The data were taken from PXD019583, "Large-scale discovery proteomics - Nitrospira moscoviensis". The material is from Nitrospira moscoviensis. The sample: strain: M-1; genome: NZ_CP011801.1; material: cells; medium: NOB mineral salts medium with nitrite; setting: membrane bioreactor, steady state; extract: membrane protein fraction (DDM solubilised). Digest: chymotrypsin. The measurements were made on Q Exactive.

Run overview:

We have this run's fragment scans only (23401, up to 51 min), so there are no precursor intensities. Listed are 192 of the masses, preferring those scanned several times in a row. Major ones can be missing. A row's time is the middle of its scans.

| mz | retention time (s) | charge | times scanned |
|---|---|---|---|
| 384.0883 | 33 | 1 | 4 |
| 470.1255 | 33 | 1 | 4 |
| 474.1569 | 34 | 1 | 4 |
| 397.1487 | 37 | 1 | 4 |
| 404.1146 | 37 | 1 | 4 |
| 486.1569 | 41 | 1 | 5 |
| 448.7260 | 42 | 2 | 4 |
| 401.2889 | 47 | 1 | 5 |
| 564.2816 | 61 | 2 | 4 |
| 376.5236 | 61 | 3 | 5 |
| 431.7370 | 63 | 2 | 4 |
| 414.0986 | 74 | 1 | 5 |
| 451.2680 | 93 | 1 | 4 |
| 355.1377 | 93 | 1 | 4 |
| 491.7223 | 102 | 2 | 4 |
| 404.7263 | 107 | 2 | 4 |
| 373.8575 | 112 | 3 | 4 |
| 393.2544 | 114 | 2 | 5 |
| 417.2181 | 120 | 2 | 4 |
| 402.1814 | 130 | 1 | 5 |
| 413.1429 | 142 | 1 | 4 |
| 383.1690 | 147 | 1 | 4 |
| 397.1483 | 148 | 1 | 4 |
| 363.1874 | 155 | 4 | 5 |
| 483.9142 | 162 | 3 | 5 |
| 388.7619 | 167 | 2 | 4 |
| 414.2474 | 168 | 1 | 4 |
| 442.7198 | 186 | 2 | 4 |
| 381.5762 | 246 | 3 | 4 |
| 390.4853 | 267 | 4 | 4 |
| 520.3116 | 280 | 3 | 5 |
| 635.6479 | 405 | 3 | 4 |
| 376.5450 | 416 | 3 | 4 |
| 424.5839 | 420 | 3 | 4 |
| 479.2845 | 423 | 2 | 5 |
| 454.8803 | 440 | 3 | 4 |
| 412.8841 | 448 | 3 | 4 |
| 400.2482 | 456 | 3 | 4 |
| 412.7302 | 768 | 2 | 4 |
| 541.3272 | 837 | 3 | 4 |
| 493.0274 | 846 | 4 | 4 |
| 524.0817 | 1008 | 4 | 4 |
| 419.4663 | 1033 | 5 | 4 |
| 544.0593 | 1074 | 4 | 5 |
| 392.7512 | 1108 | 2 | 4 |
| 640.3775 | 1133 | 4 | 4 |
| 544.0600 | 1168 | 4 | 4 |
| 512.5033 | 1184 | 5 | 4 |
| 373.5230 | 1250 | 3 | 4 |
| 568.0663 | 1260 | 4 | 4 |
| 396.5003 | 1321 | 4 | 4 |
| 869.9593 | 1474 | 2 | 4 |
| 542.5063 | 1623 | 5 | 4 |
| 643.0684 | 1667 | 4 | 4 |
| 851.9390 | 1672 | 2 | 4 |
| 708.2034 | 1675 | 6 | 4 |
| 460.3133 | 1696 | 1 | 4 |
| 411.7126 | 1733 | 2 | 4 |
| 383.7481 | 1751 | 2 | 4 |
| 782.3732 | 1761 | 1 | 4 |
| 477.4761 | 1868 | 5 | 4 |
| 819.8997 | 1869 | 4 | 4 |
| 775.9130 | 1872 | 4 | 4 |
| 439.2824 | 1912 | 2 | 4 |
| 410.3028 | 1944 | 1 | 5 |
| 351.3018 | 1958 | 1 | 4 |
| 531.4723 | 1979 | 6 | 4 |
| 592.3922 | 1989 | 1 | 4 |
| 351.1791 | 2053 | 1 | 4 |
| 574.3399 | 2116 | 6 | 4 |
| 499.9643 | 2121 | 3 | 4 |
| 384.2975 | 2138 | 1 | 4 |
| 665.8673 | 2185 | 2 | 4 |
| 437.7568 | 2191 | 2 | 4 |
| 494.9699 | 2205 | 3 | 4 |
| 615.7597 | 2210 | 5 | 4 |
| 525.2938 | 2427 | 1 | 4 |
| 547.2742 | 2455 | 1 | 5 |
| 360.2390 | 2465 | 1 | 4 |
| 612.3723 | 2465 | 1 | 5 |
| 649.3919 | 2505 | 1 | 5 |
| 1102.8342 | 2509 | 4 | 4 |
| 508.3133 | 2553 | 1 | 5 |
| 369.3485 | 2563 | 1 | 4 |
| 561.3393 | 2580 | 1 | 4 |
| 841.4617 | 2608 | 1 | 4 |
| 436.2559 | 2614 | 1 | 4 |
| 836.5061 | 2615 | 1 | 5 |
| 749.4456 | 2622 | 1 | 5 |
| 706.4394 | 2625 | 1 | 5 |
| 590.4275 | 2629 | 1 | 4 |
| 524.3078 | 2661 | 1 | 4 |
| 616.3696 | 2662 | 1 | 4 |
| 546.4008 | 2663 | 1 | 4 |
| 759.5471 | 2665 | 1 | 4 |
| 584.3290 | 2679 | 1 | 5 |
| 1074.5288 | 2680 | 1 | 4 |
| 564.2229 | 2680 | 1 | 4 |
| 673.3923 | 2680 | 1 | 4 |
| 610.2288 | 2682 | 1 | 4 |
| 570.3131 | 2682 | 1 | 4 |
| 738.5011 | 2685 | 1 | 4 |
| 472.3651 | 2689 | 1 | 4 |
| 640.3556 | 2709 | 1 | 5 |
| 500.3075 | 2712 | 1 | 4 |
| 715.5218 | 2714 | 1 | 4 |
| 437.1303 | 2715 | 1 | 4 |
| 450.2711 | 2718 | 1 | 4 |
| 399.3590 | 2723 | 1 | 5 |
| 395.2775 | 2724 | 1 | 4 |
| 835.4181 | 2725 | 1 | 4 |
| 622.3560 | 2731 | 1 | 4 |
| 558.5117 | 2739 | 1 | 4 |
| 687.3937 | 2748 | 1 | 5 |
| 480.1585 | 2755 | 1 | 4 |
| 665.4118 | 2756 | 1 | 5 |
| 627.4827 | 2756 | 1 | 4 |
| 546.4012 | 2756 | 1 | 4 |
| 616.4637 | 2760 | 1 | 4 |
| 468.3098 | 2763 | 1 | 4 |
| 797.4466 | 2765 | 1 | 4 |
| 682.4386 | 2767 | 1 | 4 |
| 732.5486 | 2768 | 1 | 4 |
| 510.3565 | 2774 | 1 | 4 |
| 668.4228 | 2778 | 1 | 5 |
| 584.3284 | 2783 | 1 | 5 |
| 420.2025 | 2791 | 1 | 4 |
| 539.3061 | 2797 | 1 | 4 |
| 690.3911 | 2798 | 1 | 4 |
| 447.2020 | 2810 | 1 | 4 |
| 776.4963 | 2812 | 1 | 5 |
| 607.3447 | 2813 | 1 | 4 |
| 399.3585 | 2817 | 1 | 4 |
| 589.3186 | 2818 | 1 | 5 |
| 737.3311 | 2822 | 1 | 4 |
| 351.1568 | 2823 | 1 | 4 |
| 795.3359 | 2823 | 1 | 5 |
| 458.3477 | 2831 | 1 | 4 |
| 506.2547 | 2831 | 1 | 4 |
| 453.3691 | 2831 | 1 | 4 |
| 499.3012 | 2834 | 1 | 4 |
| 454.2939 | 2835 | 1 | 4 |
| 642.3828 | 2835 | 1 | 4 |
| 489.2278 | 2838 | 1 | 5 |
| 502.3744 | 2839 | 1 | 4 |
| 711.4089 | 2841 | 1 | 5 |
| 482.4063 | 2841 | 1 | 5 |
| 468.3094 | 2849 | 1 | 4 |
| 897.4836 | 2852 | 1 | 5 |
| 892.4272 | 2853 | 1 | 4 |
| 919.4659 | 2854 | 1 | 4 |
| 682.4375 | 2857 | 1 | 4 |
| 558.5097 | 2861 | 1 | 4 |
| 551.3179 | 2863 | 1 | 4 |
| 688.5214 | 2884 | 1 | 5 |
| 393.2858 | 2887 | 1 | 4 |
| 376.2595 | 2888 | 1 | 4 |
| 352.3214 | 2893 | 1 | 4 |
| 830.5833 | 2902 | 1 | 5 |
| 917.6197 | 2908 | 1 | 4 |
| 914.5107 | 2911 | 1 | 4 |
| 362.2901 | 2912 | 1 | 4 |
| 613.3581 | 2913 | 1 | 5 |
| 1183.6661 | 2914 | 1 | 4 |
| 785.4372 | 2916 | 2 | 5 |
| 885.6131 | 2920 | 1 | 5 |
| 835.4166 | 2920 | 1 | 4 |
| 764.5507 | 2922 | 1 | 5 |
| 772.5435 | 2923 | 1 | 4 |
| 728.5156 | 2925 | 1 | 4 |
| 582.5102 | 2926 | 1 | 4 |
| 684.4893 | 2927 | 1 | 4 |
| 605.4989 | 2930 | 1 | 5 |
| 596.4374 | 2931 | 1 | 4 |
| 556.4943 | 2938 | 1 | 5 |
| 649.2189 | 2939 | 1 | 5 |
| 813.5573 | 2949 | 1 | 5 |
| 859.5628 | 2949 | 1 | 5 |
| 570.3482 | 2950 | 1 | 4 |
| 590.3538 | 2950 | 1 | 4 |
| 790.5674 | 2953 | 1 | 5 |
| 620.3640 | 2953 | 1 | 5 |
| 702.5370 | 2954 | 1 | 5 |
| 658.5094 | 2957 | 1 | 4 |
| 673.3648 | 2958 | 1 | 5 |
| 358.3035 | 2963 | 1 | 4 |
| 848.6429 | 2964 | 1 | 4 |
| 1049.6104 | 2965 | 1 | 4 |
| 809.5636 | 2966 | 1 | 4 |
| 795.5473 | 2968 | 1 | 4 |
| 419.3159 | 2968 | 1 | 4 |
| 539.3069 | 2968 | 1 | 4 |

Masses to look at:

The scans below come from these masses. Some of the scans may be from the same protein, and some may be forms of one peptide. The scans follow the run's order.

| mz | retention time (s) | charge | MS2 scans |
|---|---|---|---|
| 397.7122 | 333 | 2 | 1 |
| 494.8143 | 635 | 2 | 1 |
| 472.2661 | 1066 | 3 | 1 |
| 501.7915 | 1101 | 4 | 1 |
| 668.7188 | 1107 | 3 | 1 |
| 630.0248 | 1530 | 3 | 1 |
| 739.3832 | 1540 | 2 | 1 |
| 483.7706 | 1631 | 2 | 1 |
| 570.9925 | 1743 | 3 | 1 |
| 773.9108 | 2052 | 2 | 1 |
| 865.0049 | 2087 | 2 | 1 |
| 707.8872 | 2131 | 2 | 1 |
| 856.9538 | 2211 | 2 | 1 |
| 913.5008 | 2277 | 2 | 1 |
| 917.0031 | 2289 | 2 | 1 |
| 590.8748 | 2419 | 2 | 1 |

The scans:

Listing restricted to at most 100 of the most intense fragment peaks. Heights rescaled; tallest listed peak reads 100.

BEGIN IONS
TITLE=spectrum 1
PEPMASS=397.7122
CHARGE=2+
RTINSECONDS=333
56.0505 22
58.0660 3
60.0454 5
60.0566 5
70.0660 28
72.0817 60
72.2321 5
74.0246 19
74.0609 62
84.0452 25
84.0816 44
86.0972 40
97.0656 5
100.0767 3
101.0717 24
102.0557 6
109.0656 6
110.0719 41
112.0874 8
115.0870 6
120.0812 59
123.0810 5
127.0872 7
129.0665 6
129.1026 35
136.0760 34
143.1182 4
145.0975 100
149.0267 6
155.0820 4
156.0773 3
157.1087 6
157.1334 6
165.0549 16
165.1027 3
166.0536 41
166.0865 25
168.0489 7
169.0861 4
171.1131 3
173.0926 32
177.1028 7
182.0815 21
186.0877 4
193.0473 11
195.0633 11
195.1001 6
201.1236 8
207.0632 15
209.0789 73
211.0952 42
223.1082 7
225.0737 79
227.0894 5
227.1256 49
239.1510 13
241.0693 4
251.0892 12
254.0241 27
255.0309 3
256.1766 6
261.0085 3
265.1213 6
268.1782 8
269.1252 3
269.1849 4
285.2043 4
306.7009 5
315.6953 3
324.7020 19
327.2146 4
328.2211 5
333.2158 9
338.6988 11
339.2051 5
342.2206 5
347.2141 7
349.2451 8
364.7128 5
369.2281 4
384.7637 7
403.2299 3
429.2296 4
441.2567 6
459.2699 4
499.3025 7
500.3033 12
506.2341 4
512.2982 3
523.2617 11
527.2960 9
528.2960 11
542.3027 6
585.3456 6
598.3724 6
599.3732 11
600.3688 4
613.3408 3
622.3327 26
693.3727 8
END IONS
Annotation:
182.0815  y1 +Y
523.2617  y4 +RNA
622.3327  y5 +V
693.3727  y6 +A
173.0926  b2 +TA
542.3027  b5 +VRN
613.3408  b6 +A
506.2341  y4-NH3
155.0820  b2-H2O
74.0609  a1
145.0975  a2
585.3456  a6
327.2146  int. AVR
441.2567  int. AVRN
72.0817  imm(V)
112.0874  imm(R-NH3)
136.0760  imm(Y)
Peptide: TAVRNAY
Est. probability: 0.99
Source protein: Putative VacJ-like lipoprotein (NITMOv2_4549, A0A0K2GJ00)

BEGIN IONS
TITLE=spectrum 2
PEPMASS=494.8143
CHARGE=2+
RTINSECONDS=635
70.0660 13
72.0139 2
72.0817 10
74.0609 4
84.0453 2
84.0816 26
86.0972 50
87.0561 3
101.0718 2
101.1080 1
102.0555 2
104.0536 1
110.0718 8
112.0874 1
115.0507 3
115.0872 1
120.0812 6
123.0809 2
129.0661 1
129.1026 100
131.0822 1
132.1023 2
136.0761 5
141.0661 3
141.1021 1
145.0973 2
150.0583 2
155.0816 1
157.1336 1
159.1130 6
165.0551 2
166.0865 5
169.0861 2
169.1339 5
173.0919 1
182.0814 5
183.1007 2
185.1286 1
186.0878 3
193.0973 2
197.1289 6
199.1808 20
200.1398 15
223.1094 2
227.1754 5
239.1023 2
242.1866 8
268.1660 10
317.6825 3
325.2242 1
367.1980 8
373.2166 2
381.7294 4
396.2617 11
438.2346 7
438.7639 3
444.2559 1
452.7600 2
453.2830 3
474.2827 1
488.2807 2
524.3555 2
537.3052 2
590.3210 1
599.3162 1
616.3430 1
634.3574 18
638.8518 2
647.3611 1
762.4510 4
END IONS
Annotation:
182.0814  y1 +Y
239.1023  y2 +G
367.1980  y3 +K
438.2346  y4 +A
537.3052  y5 +V
634.3574  y6 +P
317.6825  y6++
762.4510  y7 +K
381.7294  y7++
227.1754  b2 +IL
373.2166  y7-NH3++
199.1808  a2
268.1660  int. PVA
325.2242  int. KPV
396.2617  int. KPVA
453.2830  int. PVAKG
70.0660  imm(P)
72.0817  imm(V)
84.0816  imm(K-NH3)
86.0972  imm(L/I)
101.1080  imm(K)
136.0761  imm(Y)
Peptide: ILKPVAKGY
Est. probability: 0.99
Source protein: Putative VacJ-like lipoprotein (NITMOv2_4549, A0A0K2GJ00)

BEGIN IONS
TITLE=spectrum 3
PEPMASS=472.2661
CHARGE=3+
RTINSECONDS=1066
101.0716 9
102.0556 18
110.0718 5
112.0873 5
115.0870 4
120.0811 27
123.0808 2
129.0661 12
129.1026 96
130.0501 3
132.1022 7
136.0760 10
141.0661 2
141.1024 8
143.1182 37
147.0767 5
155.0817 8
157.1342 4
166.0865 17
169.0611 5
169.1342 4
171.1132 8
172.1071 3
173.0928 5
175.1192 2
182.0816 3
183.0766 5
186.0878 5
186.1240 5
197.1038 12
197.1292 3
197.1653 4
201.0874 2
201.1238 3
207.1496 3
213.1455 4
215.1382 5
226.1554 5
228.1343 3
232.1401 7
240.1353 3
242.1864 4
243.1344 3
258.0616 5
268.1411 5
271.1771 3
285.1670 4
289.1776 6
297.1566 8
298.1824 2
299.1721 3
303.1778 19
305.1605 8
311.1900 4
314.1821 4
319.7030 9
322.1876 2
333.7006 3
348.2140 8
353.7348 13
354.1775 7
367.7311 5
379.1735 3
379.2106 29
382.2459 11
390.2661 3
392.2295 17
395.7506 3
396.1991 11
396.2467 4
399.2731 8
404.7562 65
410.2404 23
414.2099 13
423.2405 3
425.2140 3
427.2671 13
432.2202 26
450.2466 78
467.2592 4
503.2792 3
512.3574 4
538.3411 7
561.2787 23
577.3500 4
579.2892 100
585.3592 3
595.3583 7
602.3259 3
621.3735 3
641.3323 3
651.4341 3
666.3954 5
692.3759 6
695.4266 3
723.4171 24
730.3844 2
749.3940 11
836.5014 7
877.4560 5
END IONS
Annotation:
166.0865  y1 +F
322.1876  y2 +R
379.2106  y3 +G
450.2466  y4 +A
579.2892  y5 +E
692.3759  y6 +I
749.3940  y7 +G
877.4560  y9 +GA
503.2792  y10++ +K
169.0611  b2 +[-17.0265]-QG
297.1566  b3 +K
410.2404  b4 +L
538.3411  b5 +K
595.3583  b6 +G
298.1824  b6++
666.3954  b7 +A
333.7006  b7++
723.4171  b8 +G
836.5014  b9 +I
305.1605  y2-NH3
561.2787  y5-H2O
392.2295  b4-H2O
577.3500  b6-H2O
289.1776  b6-H2O++
141.0661  a2
382.2459  a4
695.4266  a8
129.0661  int. GA
143.1182  int. GI-CO
171.1132  int. GI
173.0928  int. EA-CO
183.0766  int. EA-H2O
186.0878  int. GAG
186.1240  int. GK
201.0874  int. EA
215.1382  int. IE-CO
242.1864  int. KL
243.1344  int. IE
285.1670  int. AGR
299.1721  int. GAGI
314.1821  int. KGAG
414.2099  int. EAGR
101.0716  imm(Q)
102.0556  imm(E)
112.0873  imm(R-NH3)
120.0811  imm(F)
Peptide: [-17.0265]-QGKLKGAGIEAGRF
Est. probability: 0.99
Source protein: Putative VacJ-like lipoprotein (NITMOv2_4549, A0A0K2GJ00)

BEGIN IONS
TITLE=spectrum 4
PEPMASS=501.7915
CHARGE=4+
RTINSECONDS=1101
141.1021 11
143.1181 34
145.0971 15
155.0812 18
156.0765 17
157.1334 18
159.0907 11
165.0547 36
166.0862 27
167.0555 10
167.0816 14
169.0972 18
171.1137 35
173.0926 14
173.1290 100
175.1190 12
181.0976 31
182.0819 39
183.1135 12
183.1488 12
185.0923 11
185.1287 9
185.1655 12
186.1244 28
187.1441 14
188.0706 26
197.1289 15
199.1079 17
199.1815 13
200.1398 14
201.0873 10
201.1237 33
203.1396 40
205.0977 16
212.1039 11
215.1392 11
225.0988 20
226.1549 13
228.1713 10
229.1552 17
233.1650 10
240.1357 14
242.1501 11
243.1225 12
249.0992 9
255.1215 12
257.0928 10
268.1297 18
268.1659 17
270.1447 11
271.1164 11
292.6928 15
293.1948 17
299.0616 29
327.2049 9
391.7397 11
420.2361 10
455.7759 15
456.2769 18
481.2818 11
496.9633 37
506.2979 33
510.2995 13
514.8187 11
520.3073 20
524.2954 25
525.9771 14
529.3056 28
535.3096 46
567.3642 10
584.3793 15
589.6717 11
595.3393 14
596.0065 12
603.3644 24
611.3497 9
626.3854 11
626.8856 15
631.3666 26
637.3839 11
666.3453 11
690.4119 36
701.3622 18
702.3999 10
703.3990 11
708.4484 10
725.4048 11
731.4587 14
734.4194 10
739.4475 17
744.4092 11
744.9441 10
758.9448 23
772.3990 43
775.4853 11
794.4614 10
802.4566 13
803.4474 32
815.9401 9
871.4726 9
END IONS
Annotation:
203.1396  y2 +AL
725.4048  y13++
391.7397  b6++
520.3073  b8++ +KE
626.3854  b10++ +IV
690.4119  b11++ +Q
758.9448  b12++ +H
506.2979  b12+++
802.4566  b13++ +S
535.3096  b13+++
185.1287  y2-H2O
637.3839  b5-NH3
626.8856  b10++ isotope
Peptide: RRIEVQKEIVQHSPTAL
Est. probability: 0.90
Source protein: Band 7 domain-containing protein (NITMOv2_1147, A0A0K2G9F0)

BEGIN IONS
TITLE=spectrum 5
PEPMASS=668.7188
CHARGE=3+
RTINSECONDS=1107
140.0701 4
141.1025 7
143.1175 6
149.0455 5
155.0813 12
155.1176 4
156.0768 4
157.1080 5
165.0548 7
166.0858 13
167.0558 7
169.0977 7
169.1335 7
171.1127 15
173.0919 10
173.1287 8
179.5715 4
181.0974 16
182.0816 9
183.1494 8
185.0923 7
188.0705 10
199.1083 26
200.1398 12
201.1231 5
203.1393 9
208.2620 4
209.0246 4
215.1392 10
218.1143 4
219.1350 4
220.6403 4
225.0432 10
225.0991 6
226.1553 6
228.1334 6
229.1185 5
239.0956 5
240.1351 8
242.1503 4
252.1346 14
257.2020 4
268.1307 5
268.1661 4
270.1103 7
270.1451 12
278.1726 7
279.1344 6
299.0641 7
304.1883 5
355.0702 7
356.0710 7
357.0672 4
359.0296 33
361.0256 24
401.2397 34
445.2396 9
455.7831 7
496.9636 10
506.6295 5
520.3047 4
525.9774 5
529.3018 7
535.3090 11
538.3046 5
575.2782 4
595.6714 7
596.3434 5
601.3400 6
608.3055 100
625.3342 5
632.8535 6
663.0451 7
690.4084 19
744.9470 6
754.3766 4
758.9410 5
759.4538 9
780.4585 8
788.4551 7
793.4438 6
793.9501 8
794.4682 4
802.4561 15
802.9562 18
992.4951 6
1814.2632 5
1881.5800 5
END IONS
The same neutral mass as scan 4, in a different charge state and at about the same time. Recurring here: that scan's b8++, b11++, b12++, b13++ and y2.
Annotation:
203.1393  y2 +AL
304.1883  y3 +T
401.2397  y4 +P
625.3342  y6 +HS
157.1080  b2++ +RR
278.1726  b4++ +IE
455.7831  b7++ +VQK
520.3047  b8++ +E
690.4084  b11++ +IVQ
758.9410  b12++ +H
802.4561  b13++ +S
538.3046  b4-NH3
793.4438  b13-H2O++
793.9501  b13-NH3++
663.0451  precursor-NH3+++
802.9562  b13++ isotope
Peptide: RRIEVQKEIVQHSPTAL
Est. probability: 0.99
Source protein: Band 7 domain-containing protein (NITMOv2_1147, A0A0K2G9F0)

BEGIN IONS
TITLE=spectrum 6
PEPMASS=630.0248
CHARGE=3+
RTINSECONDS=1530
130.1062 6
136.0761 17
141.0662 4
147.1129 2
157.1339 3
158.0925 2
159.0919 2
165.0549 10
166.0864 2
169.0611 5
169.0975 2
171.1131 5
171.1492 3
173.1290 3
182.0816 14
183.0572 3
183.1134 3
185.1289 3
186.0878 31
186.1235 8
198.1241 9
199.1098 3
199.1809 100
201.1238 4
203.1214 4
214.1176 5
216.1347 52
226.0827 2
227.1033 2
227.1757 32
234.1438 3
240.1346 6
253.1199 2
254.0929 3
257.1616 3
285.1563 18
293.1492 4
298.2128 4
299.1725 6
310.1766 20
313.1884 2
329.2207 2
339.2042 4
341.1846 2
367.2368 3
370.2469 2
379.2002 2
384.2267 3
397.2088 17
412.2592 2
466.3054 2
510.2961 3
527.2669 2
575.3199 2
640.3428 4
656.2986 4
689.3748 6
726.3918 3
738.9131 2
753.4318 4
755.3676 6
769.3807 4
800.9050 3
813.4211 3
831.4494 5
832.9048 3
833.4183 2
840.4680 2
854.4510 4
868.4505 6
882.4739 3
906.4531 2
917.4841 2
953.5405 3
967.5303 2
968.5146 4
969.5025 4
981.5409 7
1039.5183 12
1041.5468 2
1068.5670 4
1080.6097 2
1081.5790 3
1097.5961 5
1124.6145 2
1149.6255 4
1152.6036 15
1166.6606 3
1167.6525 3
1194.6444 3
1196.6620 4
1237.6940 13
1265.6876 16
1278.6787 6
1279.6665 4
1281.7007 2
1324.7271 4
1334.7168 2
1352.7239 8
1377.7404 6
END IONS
Annotation:
182.0816  y1 +Y
310.1766  y2 +K
397.2088  y3 +S
199.1098  y3++
510.2961  y4 +I
1149.6255  y10
575.3199  y10++
1278.6787  y11 +E
1377.7404  y12 +V
689.3748  y12++
738.9131  y13++ +V
831.4494  y15++ +AN
227.1757  b2 +LI
298.2128  b3 +A
412.2592  b4 +N
1265.6876  b12
293.1492  y2-NH3
379.2002  y3-H2O
199.1809  a2
1237.6940  a12
285.1563  int. ANV
299.1725  int. IAN
313.1884  int. NVV
329.2207  int. ISK
384.2267  int. ANVV
136.0761  imm(Y)
Peptide: LIANVVEGRSPELISKY
Est. probability: 0.99
Source protein: Band 7 domain-containing protein (NITMOv2_1147, A0A0K2G9F0)

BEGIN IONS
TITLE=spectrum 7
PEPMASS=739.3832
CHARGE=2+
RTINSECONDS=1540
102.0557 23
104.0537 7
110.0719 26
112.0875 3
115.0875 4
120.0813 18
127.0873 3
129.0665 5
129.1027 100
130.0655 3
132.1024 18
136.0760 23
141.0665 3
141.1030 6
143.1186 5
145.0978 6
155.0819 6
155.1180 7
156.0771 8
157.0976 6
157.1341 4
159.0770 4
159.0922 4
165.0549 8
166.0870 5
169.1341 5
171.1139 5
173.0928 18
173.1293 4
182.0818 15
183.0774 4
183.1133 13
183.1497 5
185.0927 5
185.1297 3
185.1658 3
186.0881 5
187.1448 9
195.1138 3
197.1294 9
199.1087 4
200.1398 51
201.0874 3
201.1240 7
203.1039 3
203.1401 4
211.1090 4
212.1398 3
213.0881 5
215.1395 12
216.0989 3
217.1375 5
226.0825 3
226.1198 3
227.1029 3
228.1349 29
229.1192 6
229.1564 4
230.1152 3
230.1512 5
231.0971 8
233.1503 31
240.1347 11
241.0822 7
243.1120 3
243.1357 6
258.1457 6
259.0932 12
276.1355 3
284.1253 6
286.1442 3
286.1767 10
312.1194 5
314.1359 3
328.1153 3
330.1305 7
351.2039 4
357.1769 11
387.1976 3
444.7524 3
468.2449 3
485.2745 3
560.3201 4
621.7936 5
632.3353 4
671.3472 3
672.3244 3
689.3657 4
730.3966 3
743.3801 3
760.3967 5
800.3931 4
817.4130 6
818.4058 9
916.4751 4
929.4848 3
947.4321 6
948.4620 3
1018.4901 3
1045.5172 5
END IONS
Annotation:
132.1024  y1 +L
233.1503  y2 +T
228.1349  b2 +NL
357.1769  b3 +E
485.2745  b4 +K
632.3353  b5 +F
760.3967  b6 +Q
817.4130  b7 +G
916.4751  b8 +V
1045.5172  b9 +E
215.1395  y2-H2O
286.1767  y3-H2O
211.1090  b2-NH3
468.2449  b4-NH3
743.3801  b6-NH3
800.3931  b7-NH3
200.1398  a2
312.1194  int. EEA-H2O
330.1305  int. EEA
102.0557  imm(E)
120.0813  imm(F)
Peptide: NLEKFQGVEEATL
Est. probability: 0.99
Source protein: Putative VacJ-like lipoprotein (NITMOv2_4549, A0A0K2GJ00)

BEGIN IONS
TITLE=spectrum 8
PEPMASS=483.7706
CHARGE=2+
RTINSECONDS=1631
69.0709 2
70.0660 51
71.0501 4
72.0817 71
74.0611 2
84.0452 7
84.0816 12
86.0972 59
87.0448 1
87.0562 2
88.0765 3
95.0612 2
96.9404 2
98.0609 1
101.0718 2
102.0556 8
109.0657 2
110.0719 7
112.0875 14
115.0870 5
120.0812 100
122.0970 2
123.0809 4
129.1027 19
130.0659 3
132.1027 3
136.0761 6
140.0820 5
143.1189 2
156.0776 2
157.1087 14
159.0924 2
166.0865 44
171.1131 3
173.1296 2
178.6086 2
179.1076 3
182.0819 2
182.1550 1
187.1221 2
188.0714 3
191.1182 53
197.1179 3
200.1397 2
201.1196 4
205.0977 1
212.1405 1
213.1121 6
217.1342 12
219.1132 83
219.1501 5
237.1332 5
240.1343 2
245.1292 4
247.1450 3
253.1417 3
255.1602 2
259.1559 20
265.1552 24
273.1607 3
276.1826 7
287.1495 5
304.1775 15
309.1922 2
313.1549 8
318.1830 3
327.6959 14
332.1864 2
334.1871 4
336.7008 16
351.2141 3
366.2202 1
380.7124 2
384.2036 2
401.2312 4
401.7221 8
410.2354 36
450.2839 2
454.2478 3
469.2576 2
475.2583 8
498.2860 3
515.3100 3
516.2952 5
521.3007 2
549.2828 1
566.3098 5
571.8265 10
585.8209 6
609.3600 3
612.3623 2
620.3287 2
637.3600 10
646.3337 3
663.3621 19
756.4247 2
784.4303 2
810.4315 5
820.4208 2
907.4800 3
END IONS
Annotation:
166.0865  y1 +F
313.1549  y2 +F
469.2576  y3 +R
566.3098  y4 +P
663.3621  y5 +P
332.1864  y5++
810.4315  y6 +F
304.1775  b2 +RF
401.2312  b3 +P
498.2860  b4 +P
327.6959  b5++ +R
549.2828  y4-NH3
646.3337  y5-NH3
287.1495  b2-NH3
384.2036  b3-NH3
637.3600  b5-NH3
784.4303  b6-NH3
276.1826  a2
475.2583  precursor-NH3++
351.2141  int. PPR
70.0660  imm(P)
112.0875  imm(R-NH3)
120.0812  imm(F)
Peptide: RFPPRFF
Est. probability: 0.99
Source protein: Putative VacJ-like lipoprotein (NITMOv2_4549, A0A0K2GJ00)

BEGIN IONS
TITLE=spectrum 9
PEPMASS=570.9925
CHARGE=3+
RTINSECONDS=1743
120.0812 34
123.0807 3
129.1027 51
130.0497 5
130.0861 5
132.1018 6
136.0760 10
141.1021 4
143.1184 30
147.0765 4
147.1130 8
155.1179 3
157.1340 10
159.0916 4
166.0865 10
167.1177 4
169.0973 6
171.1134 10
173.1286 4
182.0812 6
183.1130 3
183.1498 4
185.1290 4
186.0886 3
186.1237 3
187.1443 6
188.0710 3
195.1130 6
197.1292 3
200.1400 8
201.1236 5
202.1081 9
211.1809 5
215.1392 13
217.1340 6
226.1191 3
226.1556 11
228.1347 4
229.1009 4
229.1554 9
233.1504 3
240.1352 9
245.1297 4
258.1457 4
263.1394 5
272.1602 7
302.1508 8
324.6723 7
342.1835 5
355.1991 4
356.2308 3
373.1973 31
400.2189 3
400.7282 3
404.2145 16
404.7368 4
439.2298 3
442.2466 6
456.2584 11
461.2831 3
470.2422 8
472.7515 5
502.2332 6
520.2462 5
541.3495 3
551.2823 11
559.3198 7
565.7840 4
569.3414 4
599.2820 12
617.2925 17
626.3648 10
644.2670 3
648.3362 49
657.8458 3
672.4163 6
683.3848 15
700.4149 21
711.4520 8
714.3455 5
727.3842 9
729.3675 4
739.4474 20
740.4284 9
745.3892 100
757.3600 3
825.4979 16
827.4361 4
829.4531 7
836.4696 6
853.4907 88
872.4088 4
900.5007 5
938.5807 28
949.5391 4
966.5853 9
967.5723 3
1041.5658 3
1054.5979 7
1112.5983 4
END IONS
Annotation:
147.1130  y1 +K
404.2145  y4 +GAE
551.2823  y5 +F
648.3362  y6 +P
324.6723  y6++
745.3892  y7 +P
373.1973  y7++
171.1134  b2 +GL
456.2584  b4 +ER
569.3414  b5 +I
626.3648  b6 +G
739.4474  b7 +I
853.4907  b8 +N
129.1027  y1-H2O
130.0861  y1-NH3
258.1457  y2-H2O
727.3842  y7-H2O
439.2298  b4-NH3
836.4696  b8-NH3
143.1184  a2
272.1602  a3
541.3495  a5
711.4520  a7
825.4979  a8
167.1177  int. PP-CO
195.1130  int. PP
200.1400  int. IN-CO
217.1340  int. PF-CO
228.1347  int. IN
245.1297  int. PF
302.1508  int. PFG
342.1835  int. PPF
470.2422  int. PPFGA
502.2332  int. PFGAE
599.2820  int. PPFGAE
120.0812  imm(F)
Peptide: GLERIGINIPPFGAEK
Est. probability: 0.99
Source protein: Band 7 domain-containing protein (NITMOv2_1147, A0A0K2G9F0)

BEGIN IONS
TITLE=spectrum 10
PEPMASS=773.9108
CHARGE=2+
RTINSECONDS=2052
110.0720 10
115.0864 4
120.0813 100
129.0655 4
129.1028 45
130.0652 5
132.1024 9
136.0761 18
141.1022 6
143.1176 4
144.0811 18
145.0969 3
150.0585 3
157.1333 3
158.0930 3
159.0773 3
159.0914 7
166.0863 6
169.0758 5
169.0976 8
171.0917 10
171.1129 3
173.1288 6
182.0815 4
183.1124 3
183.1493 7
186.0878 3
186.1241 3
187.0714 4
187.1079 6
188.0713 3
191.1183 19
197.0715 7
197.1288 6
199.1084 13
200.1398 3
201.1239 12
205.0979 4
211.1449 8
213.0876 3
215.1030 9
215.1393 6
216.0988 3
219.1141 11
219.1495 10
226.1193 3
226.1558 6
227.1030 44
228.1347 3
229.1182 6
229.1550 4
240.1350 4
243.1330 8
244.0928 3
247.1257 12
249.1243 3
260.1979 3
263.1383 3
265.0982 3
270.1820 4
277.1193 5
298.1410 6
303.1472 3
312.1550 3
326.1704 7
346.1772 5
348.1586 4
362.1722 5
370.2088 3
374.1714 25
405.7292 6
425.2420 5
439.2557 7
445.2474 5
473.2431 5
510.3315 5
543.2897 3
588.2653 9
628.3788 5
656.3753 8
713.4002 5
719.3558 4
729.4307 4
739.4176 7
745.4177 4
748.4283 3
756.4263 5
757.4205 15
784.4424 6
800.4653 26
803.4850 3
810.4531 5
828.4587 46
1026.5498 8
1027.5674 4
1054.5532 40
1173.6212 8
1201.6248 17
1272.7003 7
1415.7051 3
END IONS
Annotation:
132.1024  y1 +L
247.1257  y2 +D
719.3558  y6
543.2897  b5
656.3753  b6 +L
757.4205  b7 +T
828.4587  b8 +A
1054.5532  b10 +PE
1201.6248  b11 +F
1415.7051  b13 +VD
229.1182  y2-H2O
739.4176  b7-H2O
370.2088  b7-H2O++
810.4531  b8-H2O
405.7292  b8-H2O++
628.3788  a6
729.4307  a7
800.4653  a8
1173.6212  a11
298.1410  int. APE
362.1722  int. FVD
374.1714  int. PEF
473.2431  int. PEFV
588.2653  int. PEFVD
120.0813  imm(F)
Peptide: RESLGLTAPEFVDL
Est. probability: 0.99
Source protein: Band 7 domain-containing protein (NITMOv2_1147, A0A0K2G9F0)

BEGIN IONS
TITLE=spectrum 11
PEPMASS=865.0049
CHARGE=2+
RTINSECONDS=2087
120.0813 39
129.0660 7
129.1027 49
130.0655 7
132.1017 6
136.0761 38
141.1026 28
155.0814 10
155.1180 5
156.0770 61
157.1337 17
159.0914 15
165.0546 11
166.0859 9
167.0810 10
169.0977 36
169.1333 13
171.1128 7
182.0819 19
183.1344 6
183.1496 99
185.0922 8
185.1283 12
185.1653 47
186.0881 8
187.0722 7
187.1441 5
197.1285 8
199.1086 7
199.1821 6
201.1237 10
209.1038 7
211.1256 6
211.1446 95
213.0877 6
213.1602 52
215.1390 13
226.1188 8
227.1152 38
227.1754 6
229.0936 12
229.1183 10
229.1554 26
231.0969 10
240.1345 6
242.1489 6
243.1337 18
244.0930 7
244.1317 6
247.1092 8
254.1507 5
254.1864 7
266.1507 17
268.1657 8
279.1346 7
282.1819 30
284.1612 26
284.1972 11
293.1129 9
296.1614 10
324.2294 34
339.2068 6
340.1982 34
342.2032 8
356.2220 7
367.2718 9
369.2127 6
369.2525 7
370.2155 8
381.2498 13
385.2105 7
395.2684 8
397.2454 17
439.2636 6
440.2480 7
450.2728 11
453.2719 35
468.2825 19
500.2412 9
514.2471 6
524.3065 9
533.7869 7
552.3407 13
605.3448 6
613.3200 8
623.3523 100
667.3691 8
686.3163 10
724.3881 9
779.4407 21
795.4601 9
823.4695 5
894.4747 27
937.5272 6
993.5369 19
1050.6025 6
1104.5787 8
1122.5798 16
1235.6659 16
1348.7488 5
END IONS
Annotation:
156.0770  y1 +H
227.1152  y2 +A
340.1982  y3 +I
439.2636  y4 +V
623.3523  y6 +PS
779.4407  y8 +GV
894.4747  y9 +D
993.5369  y10 +V
1122.5798  y11 +E
1235.6659  y12 +I
1348.7488  y13 +I
213.1602  b2 +LV
284.1972  b3 +A
381.2498  b4 +P
209.1038  y2-H2O
605.3448  y6-H2O
1104.5787  y11-H2O
185.1653  a2
254.1507  int. GVP
266.1507  int. VPS-H2O
268.1657  int. VAP
282.1819  int. API
284.1612  int. VPS
324.2294  int. PII
342.2032  int. IEV
395.2684  int. APII
397.2454  int. PSVI
453.2719  int. PIIE
468.2825  int. PSVIA
552.3407  int. PIIEV
667.3691  int. PIIEVD
Peptide: LVAPIIEVDGVPSVIAH
Est. probability: 0.99
Source protein: Putative VacJ-like lipoprotein (NITMOv2_4549, A0A0K2GJ00)

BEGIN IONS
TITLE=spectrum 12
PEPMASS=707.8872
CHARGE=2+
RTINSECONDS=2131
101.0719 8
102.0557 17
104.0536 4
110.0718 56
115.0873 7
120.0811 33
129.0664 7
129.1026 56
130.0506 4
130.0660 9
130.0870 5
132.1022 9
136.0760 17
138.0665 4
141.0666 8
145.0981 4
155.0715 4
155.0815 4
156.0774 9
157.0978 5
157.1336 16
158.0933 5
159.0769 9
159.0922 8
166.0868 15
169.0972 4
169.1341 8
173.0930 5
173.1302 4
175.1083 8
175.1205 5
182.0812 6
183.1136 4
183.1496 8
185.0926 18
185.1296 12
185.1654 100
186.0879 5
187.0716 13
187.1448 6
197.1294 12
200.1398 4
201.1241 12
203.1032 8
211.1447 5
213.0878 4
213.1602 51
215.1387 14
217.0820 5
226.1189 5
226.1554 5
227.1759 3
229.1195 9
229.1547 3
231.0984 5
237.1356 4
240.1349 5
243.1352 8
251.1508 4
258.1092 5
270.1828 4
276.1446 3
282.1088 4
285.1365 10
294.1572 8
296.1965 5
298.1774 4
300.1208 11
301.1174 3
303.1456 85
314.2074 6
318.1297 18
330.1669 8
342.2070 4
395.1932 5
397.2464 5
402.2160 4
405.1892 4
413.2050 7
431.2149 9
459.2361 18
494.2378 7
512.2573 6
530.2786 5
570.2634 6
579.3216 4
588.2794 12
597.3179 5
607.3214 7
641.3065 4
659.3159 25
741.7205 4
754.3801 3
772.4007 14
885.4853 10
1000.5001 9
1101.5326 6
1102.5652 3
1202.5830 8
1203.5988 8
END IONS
Annotation:
166.0868  y1 +F
303.1456  y2 +H
402.2160  y3 +V
459.2361  y4 +G
588.2794  y5 +E
659.3159  y6 +A
772.4007  y7 +L
885.4853  y8 +L
213.1602  b2 +VL
314.2074  b3 +T
530.2786  b5 +TD
285.1365  y2-H2O
570.2634  y5-H2O
641.3065  y6-H2O
296.1965  b3-H2O
397.2464  b4-H2O
185.1654  a2
129.1026  int. GV-CO
157.0978  int. GV
157.1336  int. LA-CO
159.0769  int. EG-CO
175.1083  int. TT-CO
185.0926  int. TT-H2O
185.1296  int. LA
187.0716  int. EG
187.1448  int. LT-CO
197.1294  int. LT-H2O
201.1241  int. DL-CO
203.1032  int. TT
215.1387  int. LT
217.0820  int. TD
227.1759  int. LL
229.1195  int. DL
237.1356  int. VH
258.1092  int. AEG
294.1572  int. GVH
300.1208  int. TTD-H2O
318.1297  int. TTD
330.1669  int. TDL
431.2149  int. LTTD
102.0557  imm(E)
110.0718  imm(H)
120.0811  imm(F)
Peptide: VLTTDLLAEGVHF
Est. probability: 0.99
Source protein: Thiamine-monophosphate kinase (thiL, A0A0K2GG58)

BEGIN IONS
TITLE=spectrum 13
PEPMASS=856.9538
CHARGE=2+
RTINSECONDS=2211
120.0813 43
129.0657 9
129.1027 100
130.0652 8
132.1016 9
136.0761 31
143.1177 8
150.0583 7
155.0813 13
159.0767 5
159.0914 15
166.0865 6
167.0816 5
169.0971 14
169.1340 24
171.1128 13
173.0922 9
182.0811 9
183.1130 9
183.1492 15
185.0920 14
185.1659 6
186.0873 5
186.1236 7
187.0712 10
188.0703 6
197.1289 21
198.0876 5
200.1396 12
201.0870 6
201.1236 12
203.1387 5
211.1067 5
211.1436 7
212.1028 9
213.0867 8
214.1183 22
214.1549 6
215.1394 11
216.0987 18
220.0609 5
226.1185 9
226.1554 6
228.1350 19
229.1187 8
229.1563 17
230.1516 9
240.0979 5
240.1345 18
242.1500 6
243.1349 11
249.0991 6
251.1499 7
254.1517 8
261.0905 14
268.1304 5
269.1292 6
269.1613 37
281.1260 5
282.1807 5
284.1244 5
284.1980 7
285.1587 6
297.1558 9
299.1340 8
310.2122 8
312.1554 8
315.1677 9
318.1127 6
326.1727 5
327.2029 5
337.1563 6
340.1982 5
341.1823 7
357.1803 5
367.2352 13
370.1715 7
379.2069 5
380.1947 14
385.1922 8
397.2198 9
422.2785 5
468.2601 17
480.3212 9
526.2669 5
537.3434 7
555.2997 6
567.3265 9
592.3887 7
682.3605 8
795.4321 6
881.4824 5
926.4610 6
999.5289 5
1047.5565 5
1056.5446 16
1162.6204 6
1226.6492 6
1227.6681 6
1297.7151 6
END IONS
Annotation:
132.1016  y1 +L
269.1613  y2 +H
397.2198  y3 +Q
468.2601  y4 +A
567.3265  y5 +V
682.3605  y6 +D
795.4321  y7 +I
999.5289  y9 +GF
1056.5446  y10 +G
1226.6492  y12 +GI
1297.7151  y13 +A
214.1183  b2 +VN
315.1677  b3 +T
251.1499  y2-H2O
379.2069  y3-H2O
380.1947  y3-NH3
297.1558  b3-H2O
526.2669  b6-H2O
186.1236  a2
228.1350  int. GIG
242.1500  int. AGI
285.1587  int. GIGG
120.0813  imm(F)
Peptide: VNTTAGIGGFIDVAQHL
Est. probability: 0.99
Source protein: Putative VacJ-like lipoprotein (NITMOv2_4549, A0A0K2GJ00)

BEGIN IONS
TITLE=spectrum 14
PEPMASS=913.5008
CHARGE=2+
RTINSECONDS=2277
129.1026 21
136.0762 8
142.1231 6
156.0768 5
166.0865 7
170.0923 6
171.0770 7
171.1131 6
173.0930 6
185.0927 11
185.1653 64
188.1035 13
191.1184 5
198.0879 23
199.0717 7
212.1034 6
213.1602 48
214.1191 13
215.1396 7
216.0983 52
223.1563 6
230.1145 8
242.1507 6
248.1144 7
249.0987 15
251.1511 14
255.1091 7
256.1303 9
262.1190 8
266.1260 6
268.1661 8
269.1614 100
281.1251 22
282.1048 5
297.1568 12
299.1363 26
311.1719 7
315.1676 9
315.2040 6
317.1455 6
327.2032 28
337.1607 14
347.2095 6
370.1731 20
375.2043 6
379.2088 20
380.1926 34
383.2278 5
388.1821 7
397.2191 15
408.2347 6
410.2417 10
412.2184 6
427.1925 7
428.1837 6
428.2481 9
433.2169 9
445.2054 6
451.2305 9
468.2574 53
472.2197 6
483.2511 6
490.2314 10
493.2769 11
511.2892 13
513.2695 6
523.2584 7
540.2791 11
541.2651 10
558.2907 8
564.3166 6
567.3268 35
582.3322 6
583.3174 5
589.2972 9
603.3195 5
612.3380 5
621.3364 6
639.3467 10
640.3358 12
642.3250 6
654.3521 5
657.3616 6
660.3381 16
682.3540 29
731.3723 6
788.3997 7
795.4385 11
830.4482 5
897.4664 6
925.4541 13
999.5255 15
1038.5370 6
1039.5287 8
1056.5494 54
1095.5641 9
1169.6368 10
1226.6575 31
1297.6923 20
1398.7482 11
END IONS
Relative to scan 13, the neutral mass is about 113.09 Da heavier. Shared peaks include that scan's y4, y5, y6, y7, y9, y10, y12 and y13. Moved by the same mass: scan 13's b2 to 327.2032 (b3 here).
Annotation:
269.1614  y2 +HL
397.2191  y3 +Q
468.2574  y4 +A
567.3268  y5 +V
682.3540  y6 +D
795.4385  y7 +I
999.5255  y9 +GF
1056.5494  y10 +G
1169.6368  y11 +I
1226.6575  y12 +G
1297.6923  y13 +A
1398.7482  y14 +T
213.1602  b2 +LV
327.2032  b3 +N
428.2481  b4 +T
657.3616  b7 +TAG
251.1511  y2-H2O
379.2088  y3-H2O
380.1926  y3-NH3
451.2305  y4-NH3
1038.5370  y10-H2O
1039.5287  y10-NH3
410.2417  b4-H2O
511.2892  b5-H2O
639.3467  b7-H2O
640.3358  b7-NH3
185.1653  a2
171.1131  int. GI
173.0930  int. TA
188.1035  int. NT-CO
198.0879  int. NT-H2O
212.1034  int. TAG-H2O
214.1191  int. VN
216.0983  int. NT
230.1145  int. TAG
242.1507  int. AGI
262.1190  int. GGF
266.1260  int. QH
297.1568  int. VNT-H2O
299.1363  int. NTT-H2O
315.1676  int. VNT
317.1455  int. NTT
337.1607  int. AQH
375.2043  int. IGGF
388.1821  int. NTTA
Peptide: LVNTTAGIGGFIDVAQHL
Est. probability: 0.99
Source protein: Putative VacJ-like lipoprotein (NITMOv2_4549, A0A0K2GJ00)

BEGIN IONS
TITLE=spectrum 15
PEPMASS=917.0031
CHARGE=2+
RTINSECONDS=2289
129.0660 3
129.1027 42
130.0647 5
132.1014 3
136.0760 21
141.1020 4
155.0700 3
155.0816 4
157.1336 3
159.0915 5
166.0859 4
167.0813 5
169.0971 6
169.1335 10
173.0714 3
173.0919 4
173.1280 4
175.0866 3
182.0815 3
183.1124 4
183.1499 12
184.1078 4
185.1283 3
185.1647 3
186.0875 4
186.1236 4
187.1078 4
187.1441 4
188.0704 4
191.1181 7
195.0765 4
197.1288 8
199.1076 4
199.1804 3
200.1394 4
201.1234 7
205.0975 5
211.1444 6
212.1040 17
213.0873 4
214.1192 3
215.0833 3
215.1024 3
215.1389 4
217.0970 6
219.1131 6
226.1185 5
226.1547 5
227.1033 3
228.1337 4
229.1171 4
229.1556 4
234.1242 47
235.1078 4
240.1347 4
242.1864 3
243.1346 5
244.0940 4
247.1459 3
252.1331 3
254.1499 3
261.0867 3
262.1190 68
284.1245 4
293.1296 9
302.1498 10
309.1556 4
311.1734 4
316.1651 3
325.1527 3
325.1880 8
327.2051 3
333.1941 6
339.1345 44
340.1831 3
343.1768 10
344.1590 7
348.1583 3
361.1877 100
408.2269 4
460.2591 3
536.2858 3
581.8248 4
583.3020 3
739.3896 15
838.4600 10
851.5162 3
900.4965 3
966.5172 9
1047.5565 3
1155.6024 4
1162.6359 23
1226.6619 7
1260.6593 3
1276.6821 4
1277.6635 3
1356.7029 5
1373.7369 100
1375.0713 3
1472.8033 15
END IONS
Annotation:
166.0859  y1 +F
583.3020  y4 +RNF
739.3896  y6 +GV
838.4600  y7 +V
966.5172  y8 +Q
1162.6359  y10 +PV
581.8248  y10++
1276.6821  y11 +N
1373.7369  y12 +P
1472.8033  y13 +V
262.1190  b2 +NF
361.1877  b3 +V
460.2591  b4 +V
1356.7029  y12-NH3
343.1768  b3-H2O
344.1590  b3-NH3
234.1242  a2
333.1941  a3
169.1335  int. VP-CO
184.1078  int. PN-CO
197.1288  int. VP
200.1394  int. VQ-CO
212.1040  int. PN
228.1337  int. VQ
247.1459  int. FV
309.1556  int. PNP
311.1734  int. VPN
325.1880  int. PVQ
327.2051  int. VQV
408.2269  int. VPNP
536.2858  int. PNPVQ
Peptide: NFVVPNPVQVGVRNFF
Est. probability: 0.90
Source protein: Putative VacJ-like lipoprotein (NITMOv2_4549, A0A0K2GJ00)

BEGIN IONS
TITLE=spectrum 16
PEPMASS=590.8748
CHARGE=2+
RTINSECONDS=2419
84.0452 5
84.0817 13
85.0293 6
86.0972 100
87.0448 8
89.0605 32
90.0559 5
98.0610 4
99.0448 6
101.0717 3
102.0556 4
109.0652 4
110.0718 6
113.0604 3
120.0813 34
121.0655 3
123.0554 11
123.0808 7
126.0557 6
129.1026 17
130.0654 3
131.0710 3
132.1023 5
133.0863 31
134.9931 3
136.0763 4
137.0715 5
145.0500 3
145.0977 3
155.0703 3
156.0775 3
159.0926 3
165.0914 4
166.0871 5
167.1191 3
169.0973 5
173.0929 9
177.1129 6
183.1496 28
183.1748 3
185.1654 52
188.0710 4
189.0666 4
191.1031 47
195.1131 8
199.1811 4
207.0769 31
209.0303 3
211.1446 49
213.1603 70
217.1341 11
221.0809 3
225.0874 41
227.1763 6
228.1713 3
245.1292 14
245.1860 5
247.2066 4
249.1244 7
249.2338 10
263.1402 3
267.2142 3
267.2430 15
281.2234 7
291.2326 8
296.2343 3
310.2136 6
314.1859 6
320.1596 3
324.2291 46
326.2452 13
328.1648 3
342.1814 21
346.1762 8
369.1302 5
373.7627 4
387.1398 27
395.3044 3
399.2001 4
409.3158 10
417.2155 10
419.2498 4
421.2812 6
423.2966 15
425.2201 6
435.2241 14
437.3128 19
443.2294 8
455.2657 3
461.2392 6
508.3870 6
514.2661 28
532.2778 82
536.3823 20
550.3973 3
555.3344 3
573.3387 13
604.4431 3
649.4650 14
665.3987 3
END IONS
Annotation:
90.0559  y1 +A
191.1031  y2 +T
435.2241  y4 +PF
532.2778  y5 +P
213.1603  b2 +IV
326.2452  b3 +L
423.2966  b4 +P
536.3823  b5 +L
649.4650  b6 +L
173.0929  y2-H2O
320.1596  y3-H2O
417.2155  y4-H2O
514.2661  y5-H2O
185.1654  a2
395.3044  a4
508.3870  a5
167.1191  int. PP-CO
183.1496  int. LP-CO
195.1131  int. PP
199.1811  int. LL-CO
211.1446  int. LP
217.1341  int. PF-CO
227.1763  int. LL
245.1292  int. PF
249.1244  int. FT
310.2136  int. VLP
324.2291  int. LPL
328.1648  int. PFT-H2O
342.1814  int. PPF
346.1762  int. PFT
421.2812  int. PLLP
437.3128  int. LPLL
443.2294  int. PPFT
455.2657  int. LPPF
665.3987  int. PLLPPF
86.0972  imm(L/I)
120.0813  imm(F)
Peptide: IVLPLLPPFTA
Est. probability: 0.99
Source protein: Putative VacJ-like lipoprotein (NITMOv2_4549, A0A0K2GJ00)

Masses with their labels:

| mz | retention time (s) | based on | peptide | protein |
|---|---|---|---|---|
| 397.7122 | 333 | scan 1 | TAVRNAY | Putative VacJ-like lipoprotein (A0A0K2GJ00) |
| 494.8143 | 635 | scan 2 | ILKPVAKGY | Putative VacJ-like lipoprotein (A0A0K2GJ00) |
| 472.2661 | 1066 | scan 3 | [-17.0265]-QGKLKGAGIEAGRF | Putative VacJ-like lipoprotein (A0A0K2GJ00) |
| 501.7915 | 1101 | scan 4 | RRIEVQKEIVQHSPTAL | Band 7 domain-containing protein (A0A0K2G9F0) |
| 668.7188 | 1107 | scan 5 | RRIEVQKEIVQHSPTAL | Band 7 domain-containing protein (A0A0K2G9F0) |
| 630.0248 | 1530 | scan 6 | LIANVVEGRSPELISKY | Band 7 domain-containing protein (A0A0K2G9F0) |
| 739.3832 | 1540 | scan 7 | NLEKFQGVEEATL | Putative VacJ-like lipoprotein (A0A0K2GJ00) |
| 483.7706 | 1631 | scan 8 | RFPPRFF | Putative VacJ-like lipoprotein (A0A0K2GJ00) |
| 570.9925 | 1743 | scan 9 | GLERIGINIPPFGAEK | Band 7 domain-containing protein (A0A0K2G9F0) |
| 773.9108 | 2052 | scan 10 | RESLGLTAPEFVDL | Band 7 domain-containing protein (A0A0K2G9F0) |
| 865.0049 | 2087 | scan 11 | LVAPIIEVDGVPSVIAH | Putative VacJ-like lipoprotein (A0A0K2GJ00) |
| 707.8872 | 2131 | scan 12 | VLTTDLLAEGVHF | thiL |
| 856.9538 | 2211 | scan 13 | VNTTAGIGGFIDVAQHL | Putative VacJ-like lipoprotein (A0A0K2GJ00) |
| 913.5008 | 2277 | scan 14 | LVNTTAGIGGFIDVAQHL | Putative VacJ-like lipoprotein (A0A0K2GJ00) |
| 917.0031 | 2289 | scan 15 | NFVVPNPVQVGVRNFF | Putative VacJ-like lipoprotein (A0A0K2GJ00) |
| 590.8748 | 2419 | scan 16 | IVLPLLPPFTA | Putative VacJ-like lipoprotein (A0A0K2GJ00) |

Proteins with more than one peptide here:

- Scans 1, 2, 3, 7, 8, 11, 13, 14, 15 and 16: 10 peptides of Putative VacJ-like lipoprotein (NITMOv2_4549, A0A0K2GJ00). These scans cover residues 104-128, 132-138, 143-174, 198-208, 226-242, 267-279 and 283-289 of its 299 residues.
- Scans 4, 5, 6, 9 and 10: 4 peptides of Band 7 domain-containing protein (NITMOv2_1147, A0A0K2G9F0). These scans cover residues 95-111, 228-258 and 263-278 of its 278 residues.